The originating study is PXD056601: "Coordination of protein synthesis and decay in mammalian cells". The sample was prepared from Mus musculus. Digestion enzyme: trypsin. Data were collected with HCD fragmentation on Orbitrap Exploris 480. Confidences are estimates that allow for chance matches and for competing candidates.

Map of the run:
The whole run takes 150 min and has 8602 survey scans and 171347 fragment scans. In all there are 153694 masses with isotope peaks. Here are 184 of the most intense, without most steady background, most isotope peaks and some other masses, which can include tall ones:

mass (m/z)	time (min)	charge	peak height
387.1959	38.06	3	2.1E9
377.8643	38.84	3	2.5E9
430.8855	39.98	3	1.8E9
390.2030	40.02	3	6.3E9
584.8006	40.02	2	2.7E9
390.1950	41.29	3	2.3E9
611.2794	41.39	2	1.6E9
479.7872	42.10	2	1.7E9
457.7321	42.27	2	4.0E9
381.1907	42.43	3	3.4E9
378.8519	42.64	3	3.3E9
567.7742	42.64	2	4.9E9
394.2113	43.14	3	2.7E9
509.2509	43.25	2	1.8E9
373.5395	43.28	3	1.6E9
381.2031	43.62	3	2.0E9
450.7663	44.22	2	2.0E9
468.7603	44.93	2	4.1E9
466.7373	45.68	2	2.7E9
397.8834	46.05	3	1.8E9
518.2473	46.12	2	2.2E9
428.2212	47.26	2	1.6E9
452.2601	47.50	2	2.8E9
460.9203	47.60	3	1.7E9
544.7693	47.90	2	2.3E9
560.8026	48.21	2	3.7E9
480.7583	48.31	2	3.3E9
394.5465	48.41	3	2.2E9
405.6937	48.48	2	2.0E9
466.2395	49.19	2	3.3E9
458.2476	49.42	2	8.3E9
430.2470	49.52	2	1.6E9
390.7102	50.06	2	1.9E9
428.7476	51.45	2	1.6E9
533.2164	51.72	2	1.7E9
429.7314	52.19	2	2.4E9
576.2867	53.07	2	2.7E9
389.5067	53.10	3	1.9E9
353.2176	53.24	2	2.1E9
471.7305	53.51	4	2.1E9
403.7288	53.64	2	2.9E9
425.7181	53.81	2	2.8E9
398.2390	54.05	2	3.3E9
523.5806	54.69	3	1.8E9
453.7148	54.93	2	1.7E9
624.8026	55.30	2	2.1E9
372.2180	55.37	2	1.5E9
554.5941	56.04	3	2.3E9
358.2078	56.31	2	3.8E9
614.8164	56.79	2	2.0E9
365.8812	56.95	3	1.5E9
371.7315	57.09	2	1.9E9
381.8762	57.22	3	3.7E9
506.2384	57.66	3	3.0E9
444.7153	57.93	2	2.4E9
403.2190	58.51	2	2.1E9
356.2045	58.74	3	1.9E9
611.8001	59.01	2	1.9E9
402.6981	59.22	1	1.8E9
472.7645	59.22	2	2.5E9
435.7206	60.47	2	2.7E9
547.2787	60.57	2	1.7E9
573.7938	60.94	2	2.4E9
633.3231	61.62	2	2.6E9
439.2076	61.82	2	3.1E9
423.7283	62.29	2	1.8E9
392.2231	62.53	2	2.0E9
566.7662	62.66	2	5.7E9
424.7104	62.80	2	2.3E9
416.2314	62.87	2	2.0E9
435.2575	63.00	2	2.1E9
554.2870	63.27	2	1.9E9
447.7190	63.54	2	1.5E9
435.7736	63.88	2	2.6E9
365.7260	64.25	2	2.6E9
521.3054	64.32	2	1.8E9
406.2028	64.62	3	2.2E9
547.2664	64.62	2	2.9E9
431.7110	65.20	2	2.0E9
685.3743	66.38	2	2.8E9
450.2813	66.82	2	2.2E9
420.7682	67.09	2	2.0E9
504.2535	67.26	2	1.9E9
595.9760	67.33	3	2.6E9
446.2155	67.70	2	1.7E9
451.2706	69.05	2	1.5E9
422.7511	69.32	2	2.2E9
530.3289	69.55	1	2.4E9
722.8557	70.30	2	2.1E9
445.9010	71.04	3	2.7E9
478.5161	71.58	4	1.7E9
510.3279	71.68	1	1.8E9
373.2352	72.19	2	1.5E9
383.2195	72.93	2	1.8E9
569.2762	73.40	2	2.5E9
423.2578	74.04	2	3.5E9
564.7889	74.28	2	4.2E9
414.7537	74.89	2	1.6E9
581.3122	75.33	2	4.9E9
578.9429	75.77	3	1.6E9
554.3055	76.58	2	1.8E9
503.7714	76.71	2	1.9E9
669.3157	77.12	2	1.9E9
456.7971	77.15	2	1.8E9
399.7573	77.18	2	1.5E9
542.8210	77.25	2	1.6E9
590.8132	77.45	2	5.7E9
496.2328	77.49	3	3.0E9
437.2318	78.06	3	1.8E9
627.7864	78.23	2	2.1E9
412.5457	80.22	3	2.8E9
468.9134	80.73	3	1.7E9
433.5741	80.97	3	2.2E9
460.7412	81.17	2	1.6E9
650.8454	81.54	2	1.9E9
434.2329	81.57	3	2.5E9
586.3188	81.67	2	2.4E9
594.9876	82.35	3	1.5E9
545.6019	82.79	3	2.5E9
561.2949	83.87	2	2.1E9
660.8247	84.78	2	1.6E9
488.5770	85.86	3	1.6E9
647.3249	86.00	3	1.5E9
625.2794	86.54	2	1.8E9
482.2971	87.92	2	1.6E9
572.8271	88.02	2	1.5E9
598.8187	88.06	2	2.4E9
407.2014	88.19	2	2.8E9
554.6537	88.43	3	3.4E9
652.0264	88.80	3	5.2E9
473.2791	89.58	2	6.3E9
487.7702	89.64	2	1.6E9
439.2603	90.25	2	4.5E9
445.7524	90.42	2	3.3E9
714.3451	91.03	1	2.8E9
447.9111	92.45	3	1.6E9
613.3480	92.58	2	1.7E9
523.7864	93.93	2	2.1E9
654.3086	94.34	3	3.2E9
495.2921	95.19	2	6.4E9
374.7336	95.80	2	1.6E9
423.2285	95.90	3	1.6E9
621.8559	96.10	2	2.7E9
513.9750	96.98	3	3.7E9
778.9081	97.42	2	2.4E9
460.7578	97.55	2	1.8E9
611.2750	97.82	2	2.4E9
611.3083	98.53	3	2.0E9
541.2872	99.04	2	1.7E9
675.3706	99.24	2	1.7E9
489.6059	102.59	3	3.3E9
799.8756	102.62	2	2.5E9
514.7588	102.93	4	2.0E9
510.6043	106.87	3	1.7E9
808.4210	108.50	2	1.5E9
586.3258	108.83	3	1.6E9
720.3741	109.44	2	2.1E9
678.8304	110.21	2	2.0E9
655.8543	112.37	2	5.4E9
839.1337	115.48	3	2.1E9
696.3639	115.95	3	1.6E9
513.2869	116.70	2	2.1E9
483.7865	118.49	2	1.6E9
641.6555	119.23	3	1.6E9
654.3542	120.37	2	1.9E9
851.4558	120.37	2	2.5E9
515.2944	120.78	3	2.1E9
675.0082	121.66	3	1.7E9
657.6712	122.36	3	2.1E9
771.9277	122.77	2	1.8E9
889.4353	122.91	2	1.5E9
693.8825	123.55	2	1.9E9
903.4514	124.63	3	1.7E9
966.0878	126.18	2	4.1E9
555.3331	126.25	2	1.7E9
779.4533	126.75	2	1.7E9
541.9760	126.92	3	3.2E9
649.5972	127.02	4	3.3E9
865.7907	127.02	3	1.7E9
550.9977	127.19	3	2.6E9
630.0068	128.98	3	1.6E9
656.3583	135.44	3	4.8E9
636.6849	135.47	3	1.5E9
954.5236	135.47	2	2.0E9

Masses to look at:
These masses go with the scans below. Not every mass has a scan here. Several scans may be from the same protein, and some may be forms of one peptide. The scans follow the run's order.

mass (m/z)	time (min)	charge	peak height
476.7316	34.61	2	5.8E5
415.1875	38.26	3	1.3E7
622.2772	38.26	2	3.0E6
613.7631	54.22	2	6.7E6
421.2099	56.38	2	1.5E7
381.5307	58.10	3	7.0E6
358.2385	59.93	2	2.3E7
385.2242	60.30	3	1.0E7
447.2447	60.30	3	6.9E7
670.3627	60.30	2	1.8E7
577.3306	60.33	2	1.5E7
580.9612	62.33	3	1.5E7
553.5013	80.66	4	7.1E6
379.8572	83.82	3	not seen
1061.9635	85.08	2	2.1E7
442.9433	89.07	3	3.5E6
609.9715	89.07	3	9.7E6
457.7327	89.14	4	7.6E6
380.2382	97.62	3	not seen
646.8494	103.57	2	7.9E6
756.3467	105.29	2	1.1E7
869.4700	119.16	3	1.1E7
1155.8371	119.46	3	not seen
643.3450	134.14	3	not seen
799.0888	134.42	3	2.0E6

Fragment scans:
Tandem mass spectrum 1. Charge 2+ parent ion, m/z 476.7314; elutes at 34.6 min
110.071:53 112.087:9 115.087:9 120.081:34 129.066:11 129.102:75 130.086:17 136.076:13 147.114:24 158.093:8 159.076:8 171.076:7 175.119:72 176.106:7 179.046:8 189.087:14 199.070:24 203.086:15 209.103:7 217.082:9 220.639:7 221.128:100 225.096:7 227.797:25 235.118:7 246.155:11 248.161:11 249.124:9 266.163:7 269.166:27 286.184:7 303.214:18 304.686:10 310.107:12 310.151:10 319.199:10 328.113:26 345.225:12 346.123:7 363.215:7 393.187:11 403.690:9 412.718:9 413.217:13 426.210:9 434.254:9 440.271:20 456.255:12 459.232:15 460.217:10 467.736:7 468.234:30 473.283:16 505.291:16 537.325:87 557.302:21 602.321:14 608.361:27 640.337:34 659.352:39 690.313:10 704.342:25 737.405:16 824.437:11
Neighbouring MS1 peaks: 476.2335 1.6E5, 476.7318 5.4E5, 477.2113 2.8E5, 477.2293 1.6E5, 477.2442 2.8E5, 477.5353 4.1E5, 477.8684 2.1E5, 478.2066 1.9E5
Proposed peptide: TFM(ox)THATK 99%
Source protein: Cleavage and polyadenylation specificity factor subunit 3 (Cpsf3, Q9QXK7)
Ion assignments: 110.071 -> imm. H | 120.081 -> imm. F | 129.102 -> y1-18 | 130.086 -> y1-17 | 147.114 -> y1 | 221.128 -> a2 | 248.161 -> y2 | 249.124 -> b2 | 310.151 -> internal THA | 319.199 -> y3 | 426.210 -> y7^2 | 456.255 -> y4 | 557.302 -> y5 | 704.342 -> y6

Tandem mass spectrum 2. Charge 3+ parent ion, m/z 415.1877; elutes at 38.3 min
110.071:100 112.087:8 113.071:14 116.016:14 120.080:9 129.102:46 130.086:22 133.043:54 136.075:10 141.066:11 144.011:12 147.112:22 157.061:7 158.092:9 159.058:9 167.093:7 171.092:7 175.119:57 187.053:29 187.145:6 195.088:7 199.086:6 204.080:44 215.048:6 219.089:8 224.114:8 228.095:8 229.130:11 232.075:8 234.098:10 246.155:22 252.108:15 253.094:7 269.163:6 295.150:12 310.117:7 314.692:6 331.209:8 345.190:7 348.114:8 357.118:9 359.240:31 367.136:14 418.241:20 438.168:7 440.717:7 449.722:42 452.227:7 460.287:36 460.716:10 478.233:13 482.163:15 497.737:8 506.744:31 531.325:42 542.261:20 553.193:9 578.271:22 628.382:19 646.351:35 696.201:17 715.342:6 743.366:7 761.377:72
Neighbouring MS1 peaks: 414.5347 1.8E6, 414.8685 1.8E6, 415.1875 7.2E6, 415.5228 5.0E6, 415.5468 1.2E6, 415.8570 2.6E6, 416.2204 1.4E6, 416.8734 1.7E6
Proposed peptide: C(cam)AGGHDDATLAR 99%
Source protein: DNA ligase 3 (Lig3, P97386)
Ion assignments: 110.071 -> imm. H | 112.087 -> imm. R-17 | 133.043 -> a1 | 158.092 -> y1-17 | 167.093 -> internal GH-28 | 175.119 -> y1 | 195.088 -> internal GH | 204.080 -> a2 | 229.130 -> y2-17 | 232.075 -> b2 | 246.155 -> y2 | 252.108 -> internal GGH | 253.094 -> internal HD | 348.114 -> b7-18^2 | 357.118 -> b7^2 | 359.240 -> y3 | 367.136 -> internal GGHD | 440.717 -> y8-18^2 | 449.722 -> y8^2 | 460.287 -> y4 | 478.233 -> y9^2 | 497.737 -> y10-18^2 | 506.744 -> y10^2 | 531.325 -> y5 | 542.261 -> y11^2 | 646.351 -> y6 | 743.366 -> y7-18 | 761.377 -> y7

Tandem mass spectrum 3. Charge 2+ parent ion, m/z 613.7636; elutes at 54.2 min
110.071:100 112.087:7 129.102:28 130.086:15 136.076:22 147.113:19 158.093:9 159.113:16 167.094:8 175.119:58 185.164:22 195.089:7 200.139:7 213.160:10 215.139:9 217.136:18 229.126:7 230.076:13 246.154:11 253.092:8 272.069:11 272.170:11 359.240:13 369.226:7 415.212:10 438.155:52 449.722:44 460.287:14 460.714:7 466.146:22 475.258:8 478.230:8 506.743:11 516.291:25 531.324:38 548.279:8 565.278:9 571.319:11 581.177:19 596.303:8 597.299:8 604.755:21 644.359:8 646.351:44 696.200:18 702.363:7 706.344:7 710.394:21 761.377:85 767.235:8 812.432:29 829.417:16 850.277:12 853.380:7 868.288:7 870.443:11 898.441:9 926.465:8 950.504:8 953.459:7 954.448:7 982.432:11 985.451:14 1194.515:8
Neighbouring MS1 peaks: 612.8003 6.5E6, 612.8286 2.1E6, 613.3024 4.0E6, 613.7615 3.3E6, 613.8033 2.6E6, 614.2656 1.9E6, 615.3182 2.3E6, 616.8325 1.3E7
Compared with scan 2, this peptide measures about 17.03 Da lighter. The peaks in common include scan 2's y3, y4, y5, y6, y7, y8^2, y9^2 and y10^2.
Proposed peptide: C(pyrocam)AGGHDDATLAR 75%
Source protein: DNA ligase 3 (Lig3, P97386), if the peptide is right
Ion assignments: 110.071 -> imm. H | 112.087 -> imm. R-17 | 158.093 -> y1-17 | 167.094 -> internal GH-28 | 175.119 -> y1 | 195.089 -> internal GH | 215.139 -> internal TL | 229.126 -> y2-17 | 246.154 -> y2 | 253.092 -> internal HD | 272.069 -> b3 | 359.240 -> y3 | 438.155 -> a5 | 449.722 -> y8^2 | 460.287 -> y4 | 466.146 -> b5 | 478.230 -> y9^2 | 506.743 -> y10^2 | 531.324 -> y5 | 581.177 -> b6 | 604.755 -> p-18^2 | 646.351 -> y6 | 696.200 -> b7 | 761.377 -> y7 | 767.235 -> b8 | 850.277 -> b9-18 | 868.288 -> b9 | 898.441 -> y8

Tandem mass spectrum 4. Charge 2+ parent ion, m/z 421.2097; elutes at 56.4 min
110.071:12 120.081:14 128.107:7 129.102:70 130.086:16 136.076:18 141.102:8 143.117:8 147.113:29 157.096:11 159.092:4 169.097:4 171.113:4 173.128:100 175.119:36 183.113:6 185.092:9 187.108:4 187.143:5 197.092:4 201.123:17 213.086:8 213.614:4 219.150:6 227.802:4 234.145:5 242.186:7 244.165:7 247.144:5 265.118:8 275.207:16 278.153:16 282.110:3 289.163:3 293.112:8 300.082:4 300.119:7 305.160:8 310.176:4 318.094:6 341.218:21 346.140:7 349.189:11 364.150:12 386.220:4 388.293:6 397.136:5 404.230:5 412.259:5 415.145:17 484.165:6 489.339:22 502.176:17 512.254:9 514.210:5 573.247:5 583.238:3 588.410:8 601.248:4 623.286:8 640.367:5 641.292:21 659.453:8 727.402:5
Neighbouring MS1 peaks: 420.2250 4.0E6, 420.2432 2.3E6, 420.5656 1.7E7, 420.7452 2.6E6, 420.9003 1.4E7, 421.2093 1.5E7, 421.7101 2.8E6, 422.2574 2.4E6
Proposed peptide: SIEYAMK 99%
Source protein: DNA ligase 3 (Lig3, P97386)
Ion assignments: 129.102 -> y1-18 | 130.086 -> y1-17 | 136.076 -> imm. Y | 147.113 -> y1 | 173.128 -> a2 | 183.113 -> b2-18 | 201.123 -> b2 | 278.153 -> y2 | 346.140 -> internal EYA-18 | 349.189 -> y3 | 364.150 -> internal EYA | 512.254 -> y4 | 623.286 -> y5-18 | 641.292 -> y5
Further peaks fit a co-eluting peptide: SPDSDVAVTLKK, charge 3, m/z 420.57; its peaks: 185.092 -> b2 | 275.207 -> y2 | 300.119 -> b3 | 388.293 -> y3 | 489.339 -> y4 | 502.176 -> b5 | 588.410 -> y5 | 601.248 -> b6

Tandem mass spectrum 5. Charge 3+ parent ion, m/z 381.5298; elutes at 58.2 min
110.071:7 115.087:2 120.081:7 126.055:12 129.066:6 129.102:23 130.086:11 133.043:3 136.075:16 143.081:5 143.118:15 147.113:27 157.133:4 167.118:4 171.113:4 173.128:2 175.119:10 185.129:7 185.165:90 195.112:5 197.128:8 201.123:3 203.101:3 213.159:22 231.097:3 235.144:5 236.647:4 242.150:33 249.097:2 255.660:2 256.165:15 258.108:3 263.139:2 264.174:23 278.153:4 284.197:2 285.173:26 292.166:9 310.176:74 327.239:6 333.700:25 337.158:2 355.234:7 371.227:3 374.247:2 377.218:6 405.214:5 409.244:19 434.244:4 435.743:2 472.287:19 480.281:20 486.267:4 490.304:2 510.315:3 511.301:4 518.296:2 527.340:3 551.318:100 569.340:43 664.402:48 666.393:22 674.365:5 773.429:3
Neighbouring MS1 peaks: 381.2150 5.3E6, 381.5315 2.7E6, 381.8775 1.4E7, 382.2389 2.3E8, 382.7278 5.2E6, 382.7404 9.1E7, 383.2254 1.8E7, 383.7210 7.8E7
Proposed peptide: QHALC(cam)VGVMK 90%
Source protein: Malignant T-cell-amplified sequence 1 (Mcts1, Q9DB27)
Ion assignments: 110.071 -> imm. H | 129.102 -> y1-18 | 130.086 -> y1-17 | 133.043 -> imm. C(cam) | 147.113 -> y1 | 249.097 -> b2-17 | 278.153 -> y2 | 337.158 -> b3 | 377.218 -> y3 | 434.244 -> y4
Further peaks fit a co-eluting peptide: IGAEVYHNLK, charge 3, m/z 381.88; its peaks: 171.113 -> b2 | 242.150 -> b3 | 511.301 -> y4 | 674.365 -> y5 | 773.429 -> y6

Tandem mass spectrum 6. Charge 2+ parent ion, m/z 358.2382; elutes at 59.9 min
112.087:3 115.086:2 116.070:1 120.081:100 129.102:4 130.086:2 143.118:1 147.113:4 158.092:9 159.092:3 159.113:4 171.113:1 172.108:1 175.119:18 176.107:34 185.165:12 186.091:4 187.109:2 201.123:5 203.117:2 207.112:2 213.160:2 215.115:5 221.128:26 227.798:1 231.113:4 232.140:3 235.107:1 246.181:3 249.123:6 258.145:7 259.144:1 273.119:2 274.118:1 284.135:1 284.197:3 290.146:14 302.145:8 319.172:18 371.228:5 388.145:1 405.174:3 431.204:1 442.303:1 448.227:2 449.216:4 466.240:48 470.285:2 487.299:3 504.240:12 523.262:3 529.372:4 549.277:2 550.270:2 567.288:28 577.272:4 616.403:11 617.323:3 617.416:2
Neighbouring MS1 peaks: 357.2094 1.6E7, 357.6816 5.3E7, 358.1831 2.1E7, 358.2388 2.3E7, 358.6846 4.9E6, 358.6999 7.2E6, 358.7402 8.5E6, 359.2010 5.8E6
Proposed peptide: VSGILVK 90%
Source protein: Cleavage and polyadenylation specificity factor subunit 3 (Cpsf3, Q9QXK7)
Ion assignments: 129.102 -> y1-18 | 130.086 -> y1-17 | 147.113 -> y1 | 159.113 -> a2 | 187.109 -> b2 | 246.181 -> y2 | 529.372 -> y5 | 616.403 -> y6

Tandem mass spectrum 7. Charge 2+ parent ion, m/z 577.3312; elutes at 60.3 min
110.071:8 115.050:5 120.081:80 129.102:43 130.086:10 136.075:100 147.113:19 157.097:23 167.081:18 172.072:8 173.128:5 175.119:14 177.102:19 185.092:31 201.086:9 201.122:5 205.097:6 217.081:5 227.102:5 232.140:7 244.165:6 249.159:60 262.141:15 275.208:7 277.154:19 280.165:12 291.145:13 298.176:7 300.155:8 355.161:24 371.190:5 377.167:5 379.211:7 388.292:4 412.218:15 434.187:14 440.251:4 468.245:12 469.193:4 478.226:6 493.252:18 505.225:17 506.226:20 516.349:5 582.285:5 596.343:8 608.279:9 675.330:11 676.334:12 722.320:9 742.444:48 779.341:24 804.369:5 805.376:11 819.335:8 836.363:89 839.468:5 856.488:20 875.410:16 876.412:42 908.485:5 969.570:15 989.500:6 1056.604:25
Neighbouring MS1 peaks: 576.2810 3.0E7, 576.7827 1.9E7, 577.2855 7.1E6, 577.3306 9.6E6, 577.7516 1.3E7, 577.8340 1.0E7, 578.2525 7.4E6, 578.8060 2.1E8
Proposed peptide: PSLNPEQLKK 99%
Source protein: Protein kinase C and casein kinase substrate in neurons protein 2 (Pacsin2, Q9WVE8)
Ion assignments: 129.102 -> y1-18 | 130.086 -> y1-17 | 147.113 -> y1 | 157.097 -> a2 | 167.081 -> b2-18 | 185.092 -> b2 | 275.208 -> y2 | 280.165 -> b3-18 | 298.176 -> b3 | 355.161 -> internal PEQ | 371.190 -> internal EQL | 388.292 -> y3 | 412.218 -> b4 | 468.245 -> internal PEQL | 516.349 -> y4 | 596.343 -> internal PEQLK | 742.444 -> y6 | 839.468 -> y7-17 | 856.488 -> y7 | 969.570 -> y8 | 1056.604 -> y9

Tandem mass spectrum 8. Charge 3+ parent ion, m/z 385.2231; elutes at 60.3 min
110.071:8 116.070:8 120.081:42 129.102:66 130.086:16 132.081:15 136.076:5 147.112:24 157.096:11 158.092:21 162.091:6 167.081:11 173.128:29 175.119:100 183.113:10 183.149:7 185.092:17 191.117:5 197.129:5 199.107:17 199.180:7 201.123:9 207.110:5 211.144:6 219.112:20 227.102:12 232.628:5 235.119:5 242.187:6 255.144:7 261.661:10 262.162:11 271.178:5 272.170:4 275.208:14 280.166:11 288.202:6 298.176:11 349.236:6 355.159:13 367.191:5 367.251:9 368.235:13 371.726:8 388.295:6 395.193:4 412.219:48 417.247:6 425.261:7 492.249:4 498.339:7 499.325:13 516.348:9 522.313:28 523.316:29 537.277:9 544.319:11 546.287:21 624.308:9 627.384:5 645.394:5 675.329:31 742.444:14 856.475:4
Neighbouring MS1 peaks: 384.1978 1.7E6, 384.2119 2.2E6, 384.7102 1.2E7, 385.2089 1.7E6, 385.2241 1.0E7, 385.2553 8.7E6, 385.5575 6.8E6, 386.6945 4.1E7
Same neutral mass as scan 7, at another charge and at about the same time. Recurring here: that scan's b2, b3, b4, y1, y2, y3, y4 and y6.
Proposed peptide: PSLNPEQLKK 99%
Source protein: Protein kinase C and casein kinase substrate in neurons protein 2 (Pacsin2, Q9WVE8)
Ion assignments: 129.102 -> y1-18 | 130.086 -> y1-17 | 147.112 -> y1 | 157.096 -> a2 | 167.081 -> b2-18 | 185.092 -> b2 | 275.208 -> y2 | 280.166 -> b3-18 | 298.176 -> b3 | 355.159 -> internal PEQ | 371.726 -> y6^2 | 388.295 -> y3 | 395.193 -> b4-17 | 412.219 -> b4 | 492.249 -> b5-17 | 498.339 -> y4-18 | 499.325 -> y4-17 | 516.348 -> y4 | 627.384 -> y5-18 | 645.394 -> y5 | 742.444 -> y6

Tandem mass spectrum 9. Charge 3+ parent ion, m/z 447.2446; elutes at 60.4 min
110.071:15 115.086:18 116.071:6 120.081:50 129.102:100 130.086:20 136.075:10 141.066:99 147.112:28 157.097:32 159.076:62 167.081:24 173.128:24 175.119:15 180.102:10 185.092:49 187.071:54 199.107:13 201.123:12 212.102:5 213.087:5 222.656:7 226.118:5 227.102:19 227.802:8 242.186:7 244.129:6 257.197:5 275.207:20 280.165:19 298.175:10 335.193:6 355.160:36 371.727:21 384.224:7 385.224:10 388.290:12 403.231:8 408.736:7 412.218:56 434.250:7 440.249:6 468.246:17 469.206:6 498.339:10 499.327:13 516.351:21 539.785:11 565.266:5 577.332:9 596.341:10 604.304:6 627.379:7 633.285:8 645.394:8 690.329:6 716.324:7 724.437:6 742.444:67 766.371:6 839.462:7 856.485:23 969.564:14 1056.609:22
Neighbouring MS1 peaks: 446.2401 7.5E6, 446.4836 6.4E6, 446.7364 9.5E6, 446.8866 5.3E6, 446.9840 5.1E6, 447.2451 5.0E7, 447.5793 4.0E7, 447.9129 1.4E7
Relative to scan 7, the neutral mass is about 186.06 Da heavier. Recurring here: scan 7's y1, y2, y3, y4, y6, y7, y8 and y9.
Proposed peptide: ADPSLNPEQLKK 99%
Source protein: Protein kinase C and casein kinase substrate in neurons protein 2 (Pacsin2, Q9WVE8)
Ion assignments: 129.102 -> y1-18 | 130.086 -> y1-17 | 147.112 -> y1 | 159.076 -> a2 | 187.071 -> b2 | 257.197 -> y2-18 | 275.207 -> y2 | 280.165 -> internal PSL-18 | 298.175 -> internal PSL | 355.160 -> internal PEQ | 371.727 -> y6^2 | 385.224 -> y10^3 | 388.290 -> y3 | 412.218 -> internal PSLN | 468.246 -> internal PEQL | 469.206 -> internal NPEQ | 498.339 -> y4-18 | 499.327 -> y4-17 | 516.351 -> y4 | 577.332 -> y10^2 | 596.341 -> internal PEQLK | 627.379 -> y5-18 | 645.394 -> y5 | 724.437 -> y6-18 | 742.444 -> y6 | 839.462 -> y7-17 | 856.485 -> y7 | 969.564 -> y8 | 1056.609 -> y9

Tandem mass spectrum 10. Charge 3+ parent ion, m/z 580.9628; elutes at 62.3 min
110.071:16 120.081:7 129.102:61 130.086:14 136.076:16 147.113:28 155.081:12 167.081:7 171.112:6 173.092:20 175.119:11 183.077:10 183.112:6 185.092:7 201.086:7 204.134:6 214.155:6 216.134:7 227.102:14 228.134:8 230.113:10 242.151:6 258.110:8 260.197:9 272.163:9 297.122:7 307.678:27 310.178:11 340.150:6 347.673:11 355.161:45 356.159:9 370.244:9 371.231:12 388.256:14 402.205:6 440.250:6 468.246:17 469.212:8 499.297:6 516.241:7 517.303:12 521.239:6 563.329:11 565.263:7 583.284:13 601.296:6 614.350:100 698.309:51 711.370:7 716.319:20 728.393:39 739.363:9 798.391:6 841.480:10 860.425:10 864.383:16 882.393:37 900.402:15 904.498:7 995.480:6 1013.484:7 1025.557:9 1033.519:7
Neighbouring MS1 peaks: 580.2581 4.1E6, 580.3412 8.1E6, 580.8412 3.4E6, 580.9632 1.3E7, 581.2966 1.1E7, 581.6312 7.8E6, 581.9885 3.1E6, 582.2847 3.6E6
Proposed peptide: EANSKADPSLNPEQLK 99%
Source protein: Protein kinase C and casein kinase substrate in neurons protein 2 (Pacsin2, Q9WVE8)
Ion assignments: 129.102 -> y1-18 | 130.086 -> y1-17 | 147.113 -> y1 | 167.081 -> internal PS-18 | 173.092 -> a2 | 183.077 -> b2-18 | 185.092 -> internal PS | 201.086 -> b2 | 214.155 -> internal QL-28 | 216.134 -> internal SK | 227.102 -> internal PE | 228.134 -> internal LN | 230.113 -> internal EQ-28 | 242.151 -> internal QL | 258.110 -> internal EQ | 260.197 -> y2 | 297.122 -> b3-18 | 307.678 -> y5^2 | 355.161 -> internal PEQ | 370.244 -> y3-18 | 371.231 -> y3-17 | 388.256 -> y3 | 468.246 -> internal PEQL | 517.303 -> y4 | 583.284 -> b6-18 | 601.296 -> b6 | 614.350 -> y5 | 698.309 -> b7-18 | 711.370 -> y6-17 | 716.319 -> b7 | 728.393 -> y6 | 841.480 -> y7 | 882.393 -> b9-18 | 900.402 -> b9 | 995.480 -> b10-18 | 1013.484 -> b10 | 1025.557 -> y9

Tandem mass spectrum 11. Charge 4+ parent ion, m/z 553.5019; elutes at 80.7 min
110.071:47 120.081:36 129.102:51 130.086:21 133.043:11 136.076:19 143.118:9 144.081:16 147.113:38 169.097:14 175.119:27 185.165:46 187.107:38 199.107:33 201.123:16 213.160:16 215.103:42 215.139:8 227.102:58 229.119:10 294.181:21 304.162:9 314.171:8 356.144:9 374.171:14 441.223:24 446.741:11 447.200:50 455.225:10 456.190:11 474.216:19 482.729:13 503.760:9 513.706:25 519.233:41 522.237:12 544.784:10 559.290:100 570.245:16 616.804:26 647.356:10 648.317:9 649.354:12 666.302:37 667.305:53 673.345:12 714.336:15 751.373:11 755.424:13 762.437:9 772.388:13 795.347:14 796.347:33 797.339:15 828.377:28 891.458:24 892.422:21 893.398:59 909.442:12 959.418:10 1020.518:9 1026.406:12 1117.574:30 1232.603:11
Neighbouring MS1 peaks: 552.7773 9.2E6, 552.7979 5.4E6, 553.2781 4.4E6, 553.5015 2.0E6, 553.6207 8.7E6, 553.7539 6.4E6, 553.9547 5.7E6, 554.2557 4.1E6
Proposed peptide: IDDGHRLC(cam)GDLMNC(cam)LHER 90%
Source protein: Protein kinase C and casein kinase substrate in neurons protein 2 (Pacsin2, Q9WVE8)
Ion assignments: 110.071 -> imm. H | 133.043 -> imm. C(cam) | 175.119 -> y1 | 201.123 -> a2 | 229.119 -> b2 | 304.162 -> y2 | 441.223 -> y3 | 570.245 -> b10^2 | 714.336 -> y5 | 828.377 -> y6 | 959.418 -> y7

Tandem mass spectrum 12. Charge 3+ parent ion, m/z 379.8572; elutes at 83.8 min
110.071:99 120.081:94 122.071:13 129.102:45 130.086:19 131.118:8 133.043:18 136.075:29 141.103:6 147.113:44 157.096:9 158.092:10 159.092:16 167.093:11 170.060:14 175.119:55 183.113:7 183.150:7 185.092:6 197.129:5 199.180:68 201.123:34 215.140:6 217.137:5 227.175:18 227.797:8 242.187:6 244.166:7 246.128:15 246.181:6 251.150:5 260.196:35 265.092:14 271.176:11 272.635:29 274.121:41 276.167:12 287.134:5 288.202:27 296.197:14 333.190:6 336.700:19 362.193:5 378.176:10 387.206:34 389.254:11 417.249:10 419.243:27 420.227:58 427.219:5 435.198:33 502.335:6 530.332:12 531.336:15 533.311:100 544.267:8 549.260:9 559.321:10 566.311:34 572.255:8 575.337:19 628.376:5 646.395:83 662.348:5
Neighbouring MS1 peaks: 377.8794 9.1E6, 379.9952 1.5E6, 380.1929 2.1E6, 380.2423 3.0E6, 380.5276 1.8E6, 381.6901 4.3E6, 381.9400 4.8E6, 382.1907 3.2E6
Proposed peptide: not identified

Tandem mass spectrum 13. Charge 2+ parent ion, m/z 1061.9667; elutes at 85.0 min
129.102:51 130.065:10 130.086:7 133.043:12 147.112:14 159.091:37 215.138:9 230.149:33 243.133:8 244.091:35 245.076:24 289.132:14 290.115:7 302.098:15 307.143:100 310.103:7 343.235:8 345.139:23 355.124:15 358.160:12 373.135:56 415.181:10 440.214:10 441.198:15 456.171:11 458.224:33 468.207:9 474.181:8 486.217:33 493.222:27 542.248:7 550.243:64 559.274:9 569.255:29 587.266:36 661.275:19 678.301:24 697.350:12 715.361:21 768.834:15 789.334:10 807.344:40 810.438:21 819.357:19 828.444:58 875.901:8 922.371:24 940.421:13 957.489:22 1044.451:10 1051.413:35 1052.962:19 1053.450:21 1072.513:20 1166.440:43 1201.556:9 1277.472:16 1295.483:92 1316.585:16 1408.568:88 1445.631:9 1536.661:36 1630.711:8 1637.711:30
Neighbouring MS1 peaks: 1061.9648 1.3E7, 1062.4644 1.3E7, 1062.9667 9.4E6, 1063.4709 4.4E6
Proposed peptide: AGDELTKIEDEDEQGWC(cam)K 99%
Source protein: Protein kinase C and casein kinase substrate in neurons protein 2 (Pacsin2, Q9WVE8)
Ion assignments: 129.102 -> y1-18 | 130.086 -> y1-17 | 133.043 -> imm. C(cam) | 147.112 -> y1 | 159.091 -> imm. W | 215.138 -> internal LT | 230.149 -> internal TK | 243.133 -> internal EL | 244.091 -> b3 | 245.076 -> internal DE | 289.132 -> y2-18 | 290.115 -> y2-17 | 302.098 -> internal GDE | 307.143 -> y2 | 343.235 -> internal LTK | 345.139 -> a4 | 355.124 -> b4-18 | 358.160 -> internal DEL | 373.135 -> b4 | 415.181 -> internal GDEL | 458.224 -> a5 | 468.207 -> b5-18 | 486.217 -> b5 | 493.222 -> y3 | 550.243 -> y4 | 559.274 -> a6 | 569.255 -> b6-18 | 587.266 -> b6 | 661.275 -> y5-17 | 678.301 -> y5 | 697.350 -> b7-18 | 715.361 -> b7 | 768.834 -> y12^2 | 789.334 -> y6-18 | 807.344 -> y6 | 810.438 -> b8-18 | 819.357 -> y13^2 | 828.444 -> b8 | 875.901 -> y14^2 | 922.371 -> y7 | 940.421 -> y15^2 | 957.489 -> b9 | 1051.413 -> y8 | 1052.962 -> p-18^2 | 1053.450 -> p-17^2 | 1072.513 -> b10 | 1166.440 -> y9 | 1201.556 -> b11 | 1277.472 -> y10-18 | 1295.483 -> y10 | 1316.585 -> b12 | 1408.568 -> y11 | 1445.631 -> b13 | 1536.661 -> y12 | 1630.711 -> b15 | 1637.711 -> y13

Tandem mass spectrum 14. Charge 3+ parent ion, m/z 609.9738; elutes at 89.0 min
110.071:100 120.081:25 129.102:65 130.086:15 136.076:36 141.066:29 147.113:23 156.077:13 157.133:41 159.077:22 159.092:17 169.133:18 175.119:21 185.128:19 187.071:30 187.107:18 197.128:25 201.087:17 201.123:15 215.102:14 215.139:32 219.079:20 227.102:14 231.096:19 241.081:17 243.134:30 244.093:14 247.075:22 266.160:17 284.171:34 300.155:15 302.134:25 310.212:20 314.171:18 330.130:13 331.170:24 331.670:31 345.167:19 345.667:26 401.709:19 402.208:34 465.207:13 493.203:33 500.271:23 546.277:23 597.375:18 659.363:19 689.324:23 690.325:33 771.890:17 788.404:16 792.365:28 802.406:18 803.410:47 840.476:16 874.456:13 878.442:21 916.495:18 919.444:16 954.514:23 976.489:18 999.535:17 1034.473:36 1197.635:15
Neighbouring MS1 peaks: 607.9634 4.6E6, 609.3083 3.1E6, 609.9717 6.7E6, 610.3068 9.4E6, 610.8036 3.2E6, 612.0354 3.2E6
Proposed peptide: ADVDMVDKNGWSLLHK 99%
Source protein: Rabankyrin-5 (Ankfy1, Q810B6)
Ion assignments: 110.071 -> imm. H | 129.102 -> y1-18 | 130.086 -> y1-17 | 147.113 -> y1 | 159.077 -> a2 | 159.092 -> imm. W | 187.071 -> b2 | 266.160 -> y2-18 | 284.171 -> y2 | 330.130 -> internal DVD | 597.375 -> y5 | 771.890 -> y13^2 | 840.476 -> y7 | 954.514 -> y8 | 1197.635 -> y10

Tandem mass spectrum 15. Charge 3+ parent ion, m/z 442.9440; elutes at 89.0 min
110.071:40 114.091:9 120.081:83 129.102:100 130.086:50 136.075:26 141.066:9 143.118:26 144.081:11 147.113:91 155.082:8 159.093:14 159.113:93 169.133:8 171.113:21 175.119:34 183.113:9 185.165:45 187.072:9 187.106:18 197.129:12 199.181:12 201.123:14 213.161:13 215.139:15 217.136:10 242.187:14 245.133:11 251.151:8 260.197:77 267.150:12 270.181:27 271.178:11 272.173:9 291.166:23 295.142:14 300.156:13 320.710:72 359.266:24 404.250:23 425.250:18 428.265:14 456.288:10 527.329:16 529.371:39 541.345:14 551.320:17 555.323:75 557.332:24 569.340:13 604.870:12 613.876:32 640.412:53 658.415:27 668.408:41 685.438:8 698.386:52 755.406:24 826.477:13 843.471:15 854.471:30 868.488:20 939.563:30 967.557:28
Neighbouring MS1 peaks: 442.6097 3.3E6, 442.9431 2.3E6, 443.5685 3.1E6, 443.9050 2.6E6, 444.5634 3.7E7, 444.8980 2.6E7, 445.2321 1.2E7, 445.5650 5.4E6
Proposed peptide: VIREGLEGLVLK as its M+1 isotope 99%
Source protein: DNA ligase 3 (Lig3, P97386)
Ion assignments: 129.102 -> y1-18 | 130.086 -> y1-17 | 143.118 -> internal GL-28 | 147.113 -> y1 | 171.113 -> internal GL | 185.165 -> a2 | 187.072 -> internal EG | 213.161 -> b2 | 242.187 -> y2-18 | 260.197 -> y2 | 270.181 -> internal GLV | 300.156 -> internal EGL | 359.266 -> y3 | 527.329 -> a5 | 529.371 -> y5 | 555.323 -> b5 | 557.332 -> y10^2 | 604.870 -> y11-18^2 | 613.876 -> y11^2 | 640.412 -> a6 | 658.415 -> y6 | 668.408 -> b6 | 826.477 -> a8 | 854.471 -> b8 | 939.563 -> a9 | 967.557 -> b9

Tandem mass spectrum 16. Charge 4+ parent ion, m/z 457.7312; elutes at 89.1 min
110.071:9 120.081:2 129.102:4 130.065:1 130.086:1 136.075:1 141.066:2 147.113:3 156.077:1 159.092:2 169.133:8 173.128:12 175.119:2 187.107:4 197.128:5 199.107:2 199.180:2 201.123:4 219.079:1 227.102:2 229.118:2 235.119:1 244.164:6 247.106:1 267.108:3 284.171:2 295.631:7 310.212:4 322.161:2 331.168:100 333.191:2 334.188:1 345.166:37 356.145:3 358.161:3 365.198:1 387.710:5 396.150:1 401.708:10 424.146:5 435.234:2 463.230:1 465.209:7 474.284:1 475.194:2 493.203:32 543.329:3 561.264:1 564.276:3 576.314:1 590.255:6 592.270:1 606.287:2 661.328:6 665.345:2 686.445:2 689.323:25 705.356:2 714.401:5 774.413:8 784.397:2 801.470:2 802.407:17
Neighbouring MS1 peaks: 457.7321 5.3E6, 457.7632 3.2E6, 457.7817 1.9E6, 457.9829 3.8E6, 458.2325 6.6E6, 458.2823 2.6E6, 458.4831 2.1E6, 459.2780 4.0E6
Proposed peptide: ADVDMVDKNGWSLLHK 60%
Source protein: Rabankyrin-5 (Ankfy1, Q810B6), if the peptide is right
Ion assignments: 110.071 -> imm. H | 129.102 -> y1-18 | 130.086 -> y1-17 | 147.113 -> y1 | 159.092 -> imm. W | 284.171 -> y2 | 561.264 -> b15^3

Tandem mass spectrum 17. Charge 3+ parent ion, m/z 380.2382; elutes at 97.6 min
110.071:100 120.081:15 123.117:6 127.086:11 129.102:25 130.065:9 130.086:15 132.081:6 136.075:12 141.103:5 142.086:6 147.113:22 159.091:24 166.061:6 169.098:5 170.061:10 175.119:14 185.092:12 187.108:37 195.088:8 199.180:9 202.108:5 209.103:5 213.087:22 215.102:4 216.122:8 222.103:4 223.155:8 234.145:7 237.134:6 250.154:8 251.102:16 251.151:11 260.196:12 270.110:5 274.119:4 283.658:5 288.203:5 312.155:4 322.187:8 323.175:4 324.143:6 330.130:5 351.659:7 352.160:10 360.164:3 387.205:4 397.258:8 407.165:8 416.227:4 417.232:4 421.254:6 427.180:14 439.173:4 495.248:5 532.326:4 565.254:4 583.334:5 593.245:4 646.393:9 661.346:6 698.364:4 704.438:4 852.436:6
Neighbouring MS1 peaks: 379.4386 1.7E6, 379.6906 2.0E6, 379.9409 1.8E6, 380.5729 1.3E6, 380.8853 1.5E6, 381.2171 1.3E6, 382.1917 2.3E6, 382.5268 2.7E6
Proposed peptide: LLAHLLMLSK 90%
Source protein: Sestrin 1 (Sesn1, E9PXR3)
Ion assignments: 110.071 -> imm. H | 129.102 -> y1-18 | 130.086 -> y1-17 | 147.113 -> y1 | 199.180 -> a2 | 234.145 -> y2 | 322.187 -> internal LAH | 421.254 -> y7^2 | 704.438 -> y6

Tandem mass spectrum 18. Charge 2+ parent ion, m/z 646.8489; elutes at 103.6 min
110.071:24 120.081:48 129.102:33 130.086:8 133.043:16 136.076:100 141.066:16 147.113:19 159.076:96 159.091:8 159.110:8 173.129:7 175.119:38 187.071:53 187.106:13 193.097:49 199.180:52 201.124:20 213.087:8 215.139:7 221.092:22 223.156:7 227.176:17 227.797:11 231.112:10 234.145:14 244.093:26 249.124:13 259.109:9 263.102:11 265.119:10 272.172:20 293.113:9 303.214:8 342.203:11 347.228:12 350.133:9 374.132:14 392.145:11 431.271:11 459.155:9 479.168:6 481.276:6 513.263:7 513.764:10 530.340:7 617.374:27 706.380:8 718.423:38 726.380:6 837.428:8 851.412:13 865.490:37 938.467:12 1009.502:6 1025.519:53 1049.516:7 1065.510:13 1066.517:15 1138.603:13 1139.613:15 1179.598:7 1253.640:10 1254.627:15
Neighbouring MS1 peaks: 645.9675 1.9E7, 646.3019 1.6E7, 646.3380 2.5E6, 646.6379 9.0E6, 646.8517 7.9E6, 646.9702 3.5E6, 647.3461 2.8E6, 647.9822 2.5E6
Proposed peptide: LLQTMDMIISK 90%
Source protein: Golgi pH regulator (Gpr89, Q8BS95)
Ion assignments: 129.102 -> y1-18 | 130.086 -> y1-17 | 147.113 -> y1 | 199.180 -> a2 | 227.176 -> b2 | 234.145 -> y2 | 347.228 -> y3 | 706.380 -> y6 | 837.428 -> y7 | 938.467 -> y8 | 1066.517 -> y9 | 1179.598 -> y10
Further peaks fit a co-eluting peptide: DAGYEFDIC(cam)FTSVQKR, charge 3, m/z 645.97; its peaks: 175.119 -> y1 | 187.071 -> b2 | 244.093 -> b3 | 303.214 -> y2 | 431.271 -> y3 | 530.340 -> y4 | 617.374 -> y5 | 718.423 -> y6 | 865.490 -> y7 | 1025.519 -> y8 | 1138.603 -> y9

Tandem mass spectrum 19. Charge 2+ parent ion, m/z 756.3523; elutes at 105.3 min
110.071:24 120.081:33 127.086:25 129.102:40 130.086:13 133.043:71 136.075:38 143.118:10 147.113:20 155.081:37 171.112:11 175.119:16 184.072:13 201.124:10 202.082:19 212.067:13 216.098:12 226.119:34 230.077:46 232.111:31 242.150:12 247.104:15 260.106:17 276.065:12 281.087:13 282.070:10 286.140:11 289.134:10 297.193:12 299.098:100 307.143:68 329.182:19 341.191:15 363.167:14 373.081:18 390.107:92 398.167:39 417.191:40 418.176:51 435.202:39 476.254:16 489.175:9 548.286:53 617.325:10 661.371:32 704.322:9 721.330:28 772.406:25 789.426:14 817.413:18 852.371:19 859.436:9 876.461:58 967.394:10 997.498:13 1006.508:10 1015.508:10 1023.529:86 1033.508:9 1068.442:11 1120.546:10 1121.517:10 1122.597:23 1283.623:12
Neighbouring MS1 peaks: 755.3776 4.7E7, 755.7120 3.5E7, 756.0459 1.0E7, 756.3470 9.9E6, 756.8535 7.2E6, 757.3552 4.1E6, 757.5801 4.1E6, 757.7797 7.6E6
Proposed peptide: NDC(cam)VFSQLLQC(cam)K 99%
Source protein: Rabankyrin-5 (Ankfy1, Q810B6)
Ion assignments: 120.081 -> imm. F | 129.102 -> y1-18 | 130.086 -> y1-17 | 133.043 -> imm. C(cam) | 147.113 -> y1 | 202.082 -> a2 | 212.067 -> b2-18 | 216.098 -> internal SQ | 230.077 -> b2 | 232.111 -> internal C(cam)V-28 | 242.150 -> internal QL | 260.106 -> internal C(cam)V | 276.065 -> internal DC(cam) | 289.134 -> y2-18 | 307.143 -> y2 | 329.182 -> internal SQL | 363.167 -> internal FSQ | 373.081 -> b3-17 | 390.107 -> b3 | 417.191 -> y3-18 | 418.176 -> y3-17 | 435.202 -> y3 | 476.254 -> internal FSQL | 489.175 -> b4 | 548.286 -> y4 | 661.371 -> y5 | 772.406 -> y6-17 | 789.426 -> y6 | 859.436 -> y7-17 | 876.461 -> y7 | 1006.508 -> y8-17 | 1023.529 -> y8 | 1122.597 -> y9

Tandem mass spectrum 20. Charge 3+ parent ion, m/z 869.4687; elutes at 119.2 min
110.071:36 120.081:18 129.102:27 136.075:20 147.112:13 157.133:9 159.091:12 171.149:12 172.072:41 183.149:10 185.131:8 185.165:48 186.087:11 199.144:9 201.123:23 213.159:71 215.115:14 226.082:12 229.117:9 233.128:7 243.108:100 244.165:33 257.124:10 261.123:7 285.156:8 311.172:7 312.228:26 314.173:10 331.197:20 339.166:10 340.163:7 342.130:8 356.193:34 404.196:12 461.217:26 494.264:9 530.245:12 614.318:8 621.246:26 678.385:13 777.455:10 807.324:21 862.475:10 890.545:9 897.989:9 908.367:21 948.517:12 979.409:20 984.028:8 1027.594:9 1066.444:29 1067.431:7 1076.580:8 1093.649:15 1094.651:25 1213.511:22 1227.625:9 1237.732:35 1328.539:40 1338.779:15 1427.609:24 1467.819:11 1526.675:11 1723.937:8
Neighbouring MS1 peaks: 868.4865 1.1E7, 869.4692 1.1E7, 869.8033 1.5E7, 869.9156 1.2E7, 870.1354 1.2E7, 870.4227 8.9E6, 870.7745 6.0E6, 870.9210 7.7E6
Proposed peptide: NGALVNAATAGAQETPLHLVALYSPK 99%
Source protein: Rabankyrin-5 (Ankfy1, Q810B6)
Ion assignments: 110.071 -> imm. H | 129.102 -> y1-18 | 136.075 -> imm. Y | 147.112 -> y1 | 172.072 -> b2 | 186.087 -> internal NA | 215.115 -> a3 | 226.082 -> b3-17 | 243.108 -> b3 | 244.165 -> y2 | 257.124 -> internal NAA | 285.156 -> internal VNA | 314.173 -> y3-17 | 331.197 -> y3 | 339.166 -> b4-17 | 356.193 -> b4 | 494.264 -> y4 | 678.385 -> y6 | 777.455 -> y7 | 862.475 -> y16^2 | 890.545 -> y8 | 897.989 -> y17^2 | 948.517 -> y18^2 | 984.028 -> y19^2 | 1027.594 -> y9 | 1076.580 -> y21^2 | 1237.732 -> y11 | 1338.779 -> y12 | 1467.819 -> y13 | 1723.937 -> y16
Further peaks fit a co-eluting peptide: LVVVDFSATWC(cam)GPC(cam)K, charge 2, m/z 869.92; its peaks: 213.159 -> b2 | 312.228 -> b3 | 404.196 -> y3 | 461.217 -> y4 | 621.246 -> y5 | 807.324 -> y6 | 979.409 -> y8 | 1066.444 -> y9 | 1213.511 -> y10 | 1328.539 -> y11 | 1427.609 -> y12 | 1526.675 -> y13

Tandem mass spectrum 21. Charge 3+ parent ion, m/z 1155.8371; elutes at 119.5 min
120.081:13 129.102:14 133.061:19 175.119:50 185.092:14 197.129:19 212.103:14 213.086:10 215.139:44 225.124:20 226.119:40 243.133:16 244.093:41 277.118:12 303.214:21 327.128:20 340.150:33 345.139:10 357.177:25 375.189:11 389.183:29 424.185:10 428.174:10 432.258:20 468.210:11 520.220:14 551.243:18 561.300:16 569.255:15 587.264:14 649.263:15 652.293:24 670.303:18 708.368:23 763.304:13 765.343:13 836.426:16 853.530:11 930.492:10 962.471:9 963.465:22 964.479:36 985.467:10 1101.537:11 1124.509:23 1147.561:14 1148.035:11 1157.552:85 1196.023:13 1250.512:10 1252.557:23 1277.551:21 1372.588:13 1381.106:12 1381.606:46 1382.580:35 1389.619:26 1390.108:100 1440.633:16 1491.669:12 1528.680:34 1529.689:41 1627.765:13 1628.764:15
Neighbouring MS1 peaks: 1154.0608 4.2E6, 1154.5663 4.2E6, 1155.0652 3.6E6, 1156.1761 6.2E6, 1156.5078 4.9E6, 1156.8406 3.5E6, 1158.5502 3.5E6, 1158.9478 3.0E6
Proposed peptide: ELDQTTPQYMENMEQVFEQC(cam)QQFEEKR 99%
Source protein: Protein kinase C and casein kinase substrate in neurons protein 2 (Pacsin2, Q9WVE8)
Ion assignments: 120.081 -> imm. F | 175.119 -> y1 | 215.139 -> a2 | 225.124 -> b2-18 | 243.133 -> b2 | 303.214 -> y2 | 327.128 -> internal DQT-18 | 340.150 -> b3-18 | 345.139 -> internal DQT | 357.177 -> internal LDQ | 389.183 -> internal PQY | 432.258 -> y3 | 468.210 -> b4-18 | 520.220 -> internal PQYM | 561.300 -> y4 | 569.255 -> b5-18 | 587.264 -> b5 | 649.263 -> internal PQYME | 670.303 -> b6-18 | 708.368 -> y5 | 763.304 -> internal PQYMEN | 836.426 -> y6 | 964.479 -> y7 | 1124.509 -> y8 | 1252.557 -> y9 | 1381.106 -> y21-17^2 | 1381.606 -> y10 | 1389.619 -> y21^2 | 1528.680 -> y11 | 1529.689 -> y11 isotope | 1627.765 -> y12 | 1628.764 -> y12 isotope

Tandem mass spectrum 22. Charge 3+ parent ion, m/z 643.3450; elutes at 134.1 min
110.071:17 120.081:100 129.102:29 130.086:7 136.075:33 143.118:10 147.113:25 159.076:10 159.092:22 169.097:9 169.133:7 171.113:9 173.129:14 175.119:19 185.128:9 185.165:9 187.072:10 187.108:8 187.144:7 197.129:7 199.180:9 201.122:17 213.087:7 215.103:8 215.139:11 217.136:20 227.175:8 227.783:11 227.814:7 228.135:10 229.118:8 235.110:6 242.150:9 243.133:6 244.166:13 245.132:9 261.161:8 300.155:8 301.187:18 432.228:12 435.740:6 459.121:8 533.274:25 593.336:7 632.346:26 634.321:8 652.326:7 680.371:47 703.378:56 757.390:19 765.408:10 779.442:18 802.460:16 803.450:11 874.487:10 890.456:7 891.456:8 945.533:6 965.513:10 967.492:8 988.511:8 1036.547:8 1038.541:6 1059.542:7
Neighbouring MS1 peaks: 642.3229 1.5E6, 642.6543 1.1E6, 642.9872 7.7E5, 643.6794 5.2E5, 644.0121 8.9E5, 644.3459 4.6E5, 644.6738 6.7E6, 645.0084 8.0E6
Proposed peptide: GAVLNGGPPSTRITPEFSK 45%
Source protein: E3 ubiquitin-protein ligase Rnf220 (Rnf220, Q6PDX6), if the peptide is right
Ion assignments: 120.081 -> imm. F | 129.102 -> y1-18 | 130.086 -> y1-17 | 147.113 -> y1 | 228.135 -> b3 | 680.371 -> y12^2 | 765.408 -> b16-18^2 | 891.456 -> b18^2

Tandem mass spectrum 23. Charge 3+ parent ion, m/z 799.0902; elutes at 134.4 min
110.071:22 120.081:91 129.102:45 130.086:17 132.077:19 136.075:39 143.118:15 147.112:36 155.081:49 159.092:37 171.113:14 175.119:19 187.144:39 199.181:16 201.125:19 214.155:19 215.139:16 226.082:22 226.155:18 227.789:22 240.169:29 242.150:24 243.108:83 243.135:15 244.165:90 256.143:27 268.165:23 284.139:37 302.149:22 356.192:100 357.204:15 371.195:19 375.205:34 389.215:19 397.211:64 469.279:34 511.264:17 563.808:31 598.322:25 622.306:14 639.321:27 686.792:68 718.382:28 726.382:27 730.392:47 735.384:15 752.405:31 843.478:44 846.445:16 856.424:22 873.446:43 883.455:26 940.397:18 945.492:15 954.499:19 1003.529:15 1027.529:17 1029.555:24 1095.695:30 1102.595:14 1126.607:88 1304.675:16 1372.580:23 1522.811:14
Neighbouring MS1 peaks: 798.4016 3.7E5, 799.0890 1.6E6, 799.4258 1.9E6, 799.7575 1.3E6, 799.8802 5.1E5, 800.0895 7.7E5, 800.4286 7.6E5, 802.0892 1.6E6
Proposed peptide: NQLLEQFPGIEPWLNQIMPK 99%
Source protein: Malignant T-cell-amplified sequence 1 (Mcts1, Q9DB27)
Ion assignments: 120.081 -> imm. F | 129.102 -> y1-18 | 130.086 -> y1-17 | 143.118 -> internal GI-28 | 147.112 -> y1 | 155.081 -> internal PG | 159.092 -> imm. W | 171.113 -> internal GI | 214.155 -> internal QL-28 | 215.139 -> internal LE-28 | 226.082 -> b2-17 | 226.155 -> y2-18 | 242.150 -> internal QL | 243.108 -> b2 | 243.135 -> internal LE | 244.165 -> y2 | 256.143 -> internal PW-28 | 268.165 -> internal PGI | 284.139 -> internal PW | 302.149 -> internal FPG | 356.192 -> b3 | 371.195 -> internal LEQ | 375.205 -> y3 | 397.211 -> internal PGIE | 469.279 -> b4 | 511.264 -> internal PWLN | 563.808 -> y9^2 | 598.322 -> b5 | 639.321 -> internal PWLNQ | 718.382 -> y18^3 | 726.382 -> b6 | 730.392 -> y6 | 752.405 -> internal PWLNQI | 843.478 -> y7 | 856.424 -> b7-17 | 873.446 -> b7 | 1027.529 -> b9 | 1029.555 -> y8 | 1126.607 -> y9 | 1522.811 -> y13

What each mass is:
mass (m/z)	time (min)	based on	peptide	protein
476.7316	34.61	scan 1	TFM(ox)THATK	Cpsf3
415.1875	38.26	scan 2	C(cam)AGGHDDATLAR	Lig3
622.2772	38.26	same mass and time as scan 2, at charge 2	C(cam)AGGHDDATLAR	Lig3
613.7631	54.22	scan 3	C(pyrocam)AGGHDDATLAR (uncertain)	Lig3, if the peptide is right
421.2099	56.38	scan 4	SIEYAMK	Lig3
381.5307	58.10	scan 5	QHALC(cam)VGVMK	Mcts1
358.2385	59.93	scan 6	VSGILVK	Cpsf3
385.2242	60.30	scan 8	PSLNPEQLKK	Pacsin2
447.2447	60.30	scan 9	ADPSLNPEQLKK	Pacsin2
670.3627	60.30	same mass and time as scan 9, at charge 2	ADPSLNPEQLKK	Pacsin2
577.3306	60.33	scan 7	PSLNPEQLKK	Pacsin2
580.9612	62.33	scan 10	EANSKADPSLNPEQLK	Pacsin2
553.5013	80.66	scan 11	IDDGHRLC(cam)GDLMNC(cam)LHER	Pacsin2
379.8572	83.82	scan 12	no label	-
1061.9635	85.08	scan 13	AGDELTKIEDEDEQGWC(cam)K	Pacsin2
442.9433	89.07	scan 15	VIREGLEGLVLK as its M+1 isotope	Lig3
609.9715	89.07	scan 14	ADVDMVDKNGWSLLHK	Ankfy1
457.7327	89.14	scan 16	ADVDMVDKNGWSLLHK (uncertain)	Ankfy1, if the peptide is right
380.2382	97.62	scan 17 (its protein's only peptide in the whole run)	LLAHLLMLSK	Sesn1 (rests on one peptide)
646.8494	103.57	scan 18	LLQTMDMIISK	Gpr89
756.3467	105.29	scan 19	NDC(cam)VFSQLLQC(cam)K	Ankfy1
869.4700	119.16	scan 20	NGALVNAATAGAQETPLHLVALYSPK	Ankfy1
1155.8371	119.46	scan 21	ELDQTTPQYMENMEQVFEQC(cam)QQFEEKR	Pacsin2
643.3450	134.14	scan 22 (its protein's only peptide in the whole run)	GAVLNGGPPSTRITPEFSK (only a guess)	Rnf220, if the peptide is right (rests on one peptide)
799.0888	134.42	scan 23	NQLLEQFPGIEPWLNQIMPK	Mcts1

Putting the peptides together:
- Scans 1 and 6: 2 peptides of Cleavage and polyadenylation specificity factor subunit 3 (Cpsf3, Q9QXK7). These scans cover residues 93-100 and 481-487 of its 684 residues.
- Scans 2, 4 and 15: 3 peptides of DNA ligase 3 (Lig3, P97386). These scans cover residues 496-502, 654-665 and 734-745 of its 1015 residues. Scan 3 may belong here too.
- Scans 5 and 23: 2 peptides of Malignant T-cell-amplified sequence 1 (Mcts1, Q9DB27). These scans cover residues 27-46 and 140-149 of its 181 residues.
- Scans 7, 8, 9, 10, 11, 13 and 21: 6 peptides of Protein kinase C and casein kinase substrate in neurons protein 2 (Pacsin2, Q9WVE8). These scans cover residues 31-48, 173-189, 214-240 and 449-466 of its 486 residues.
- Scans 14, 19 and 20: 3 peptides of Rabankyrin-5 (Ankfy1, Q810B6). These scans cover residues 280-295, 311-336 and 379-390 of its 1169 residues. Scan 16 may belong here too.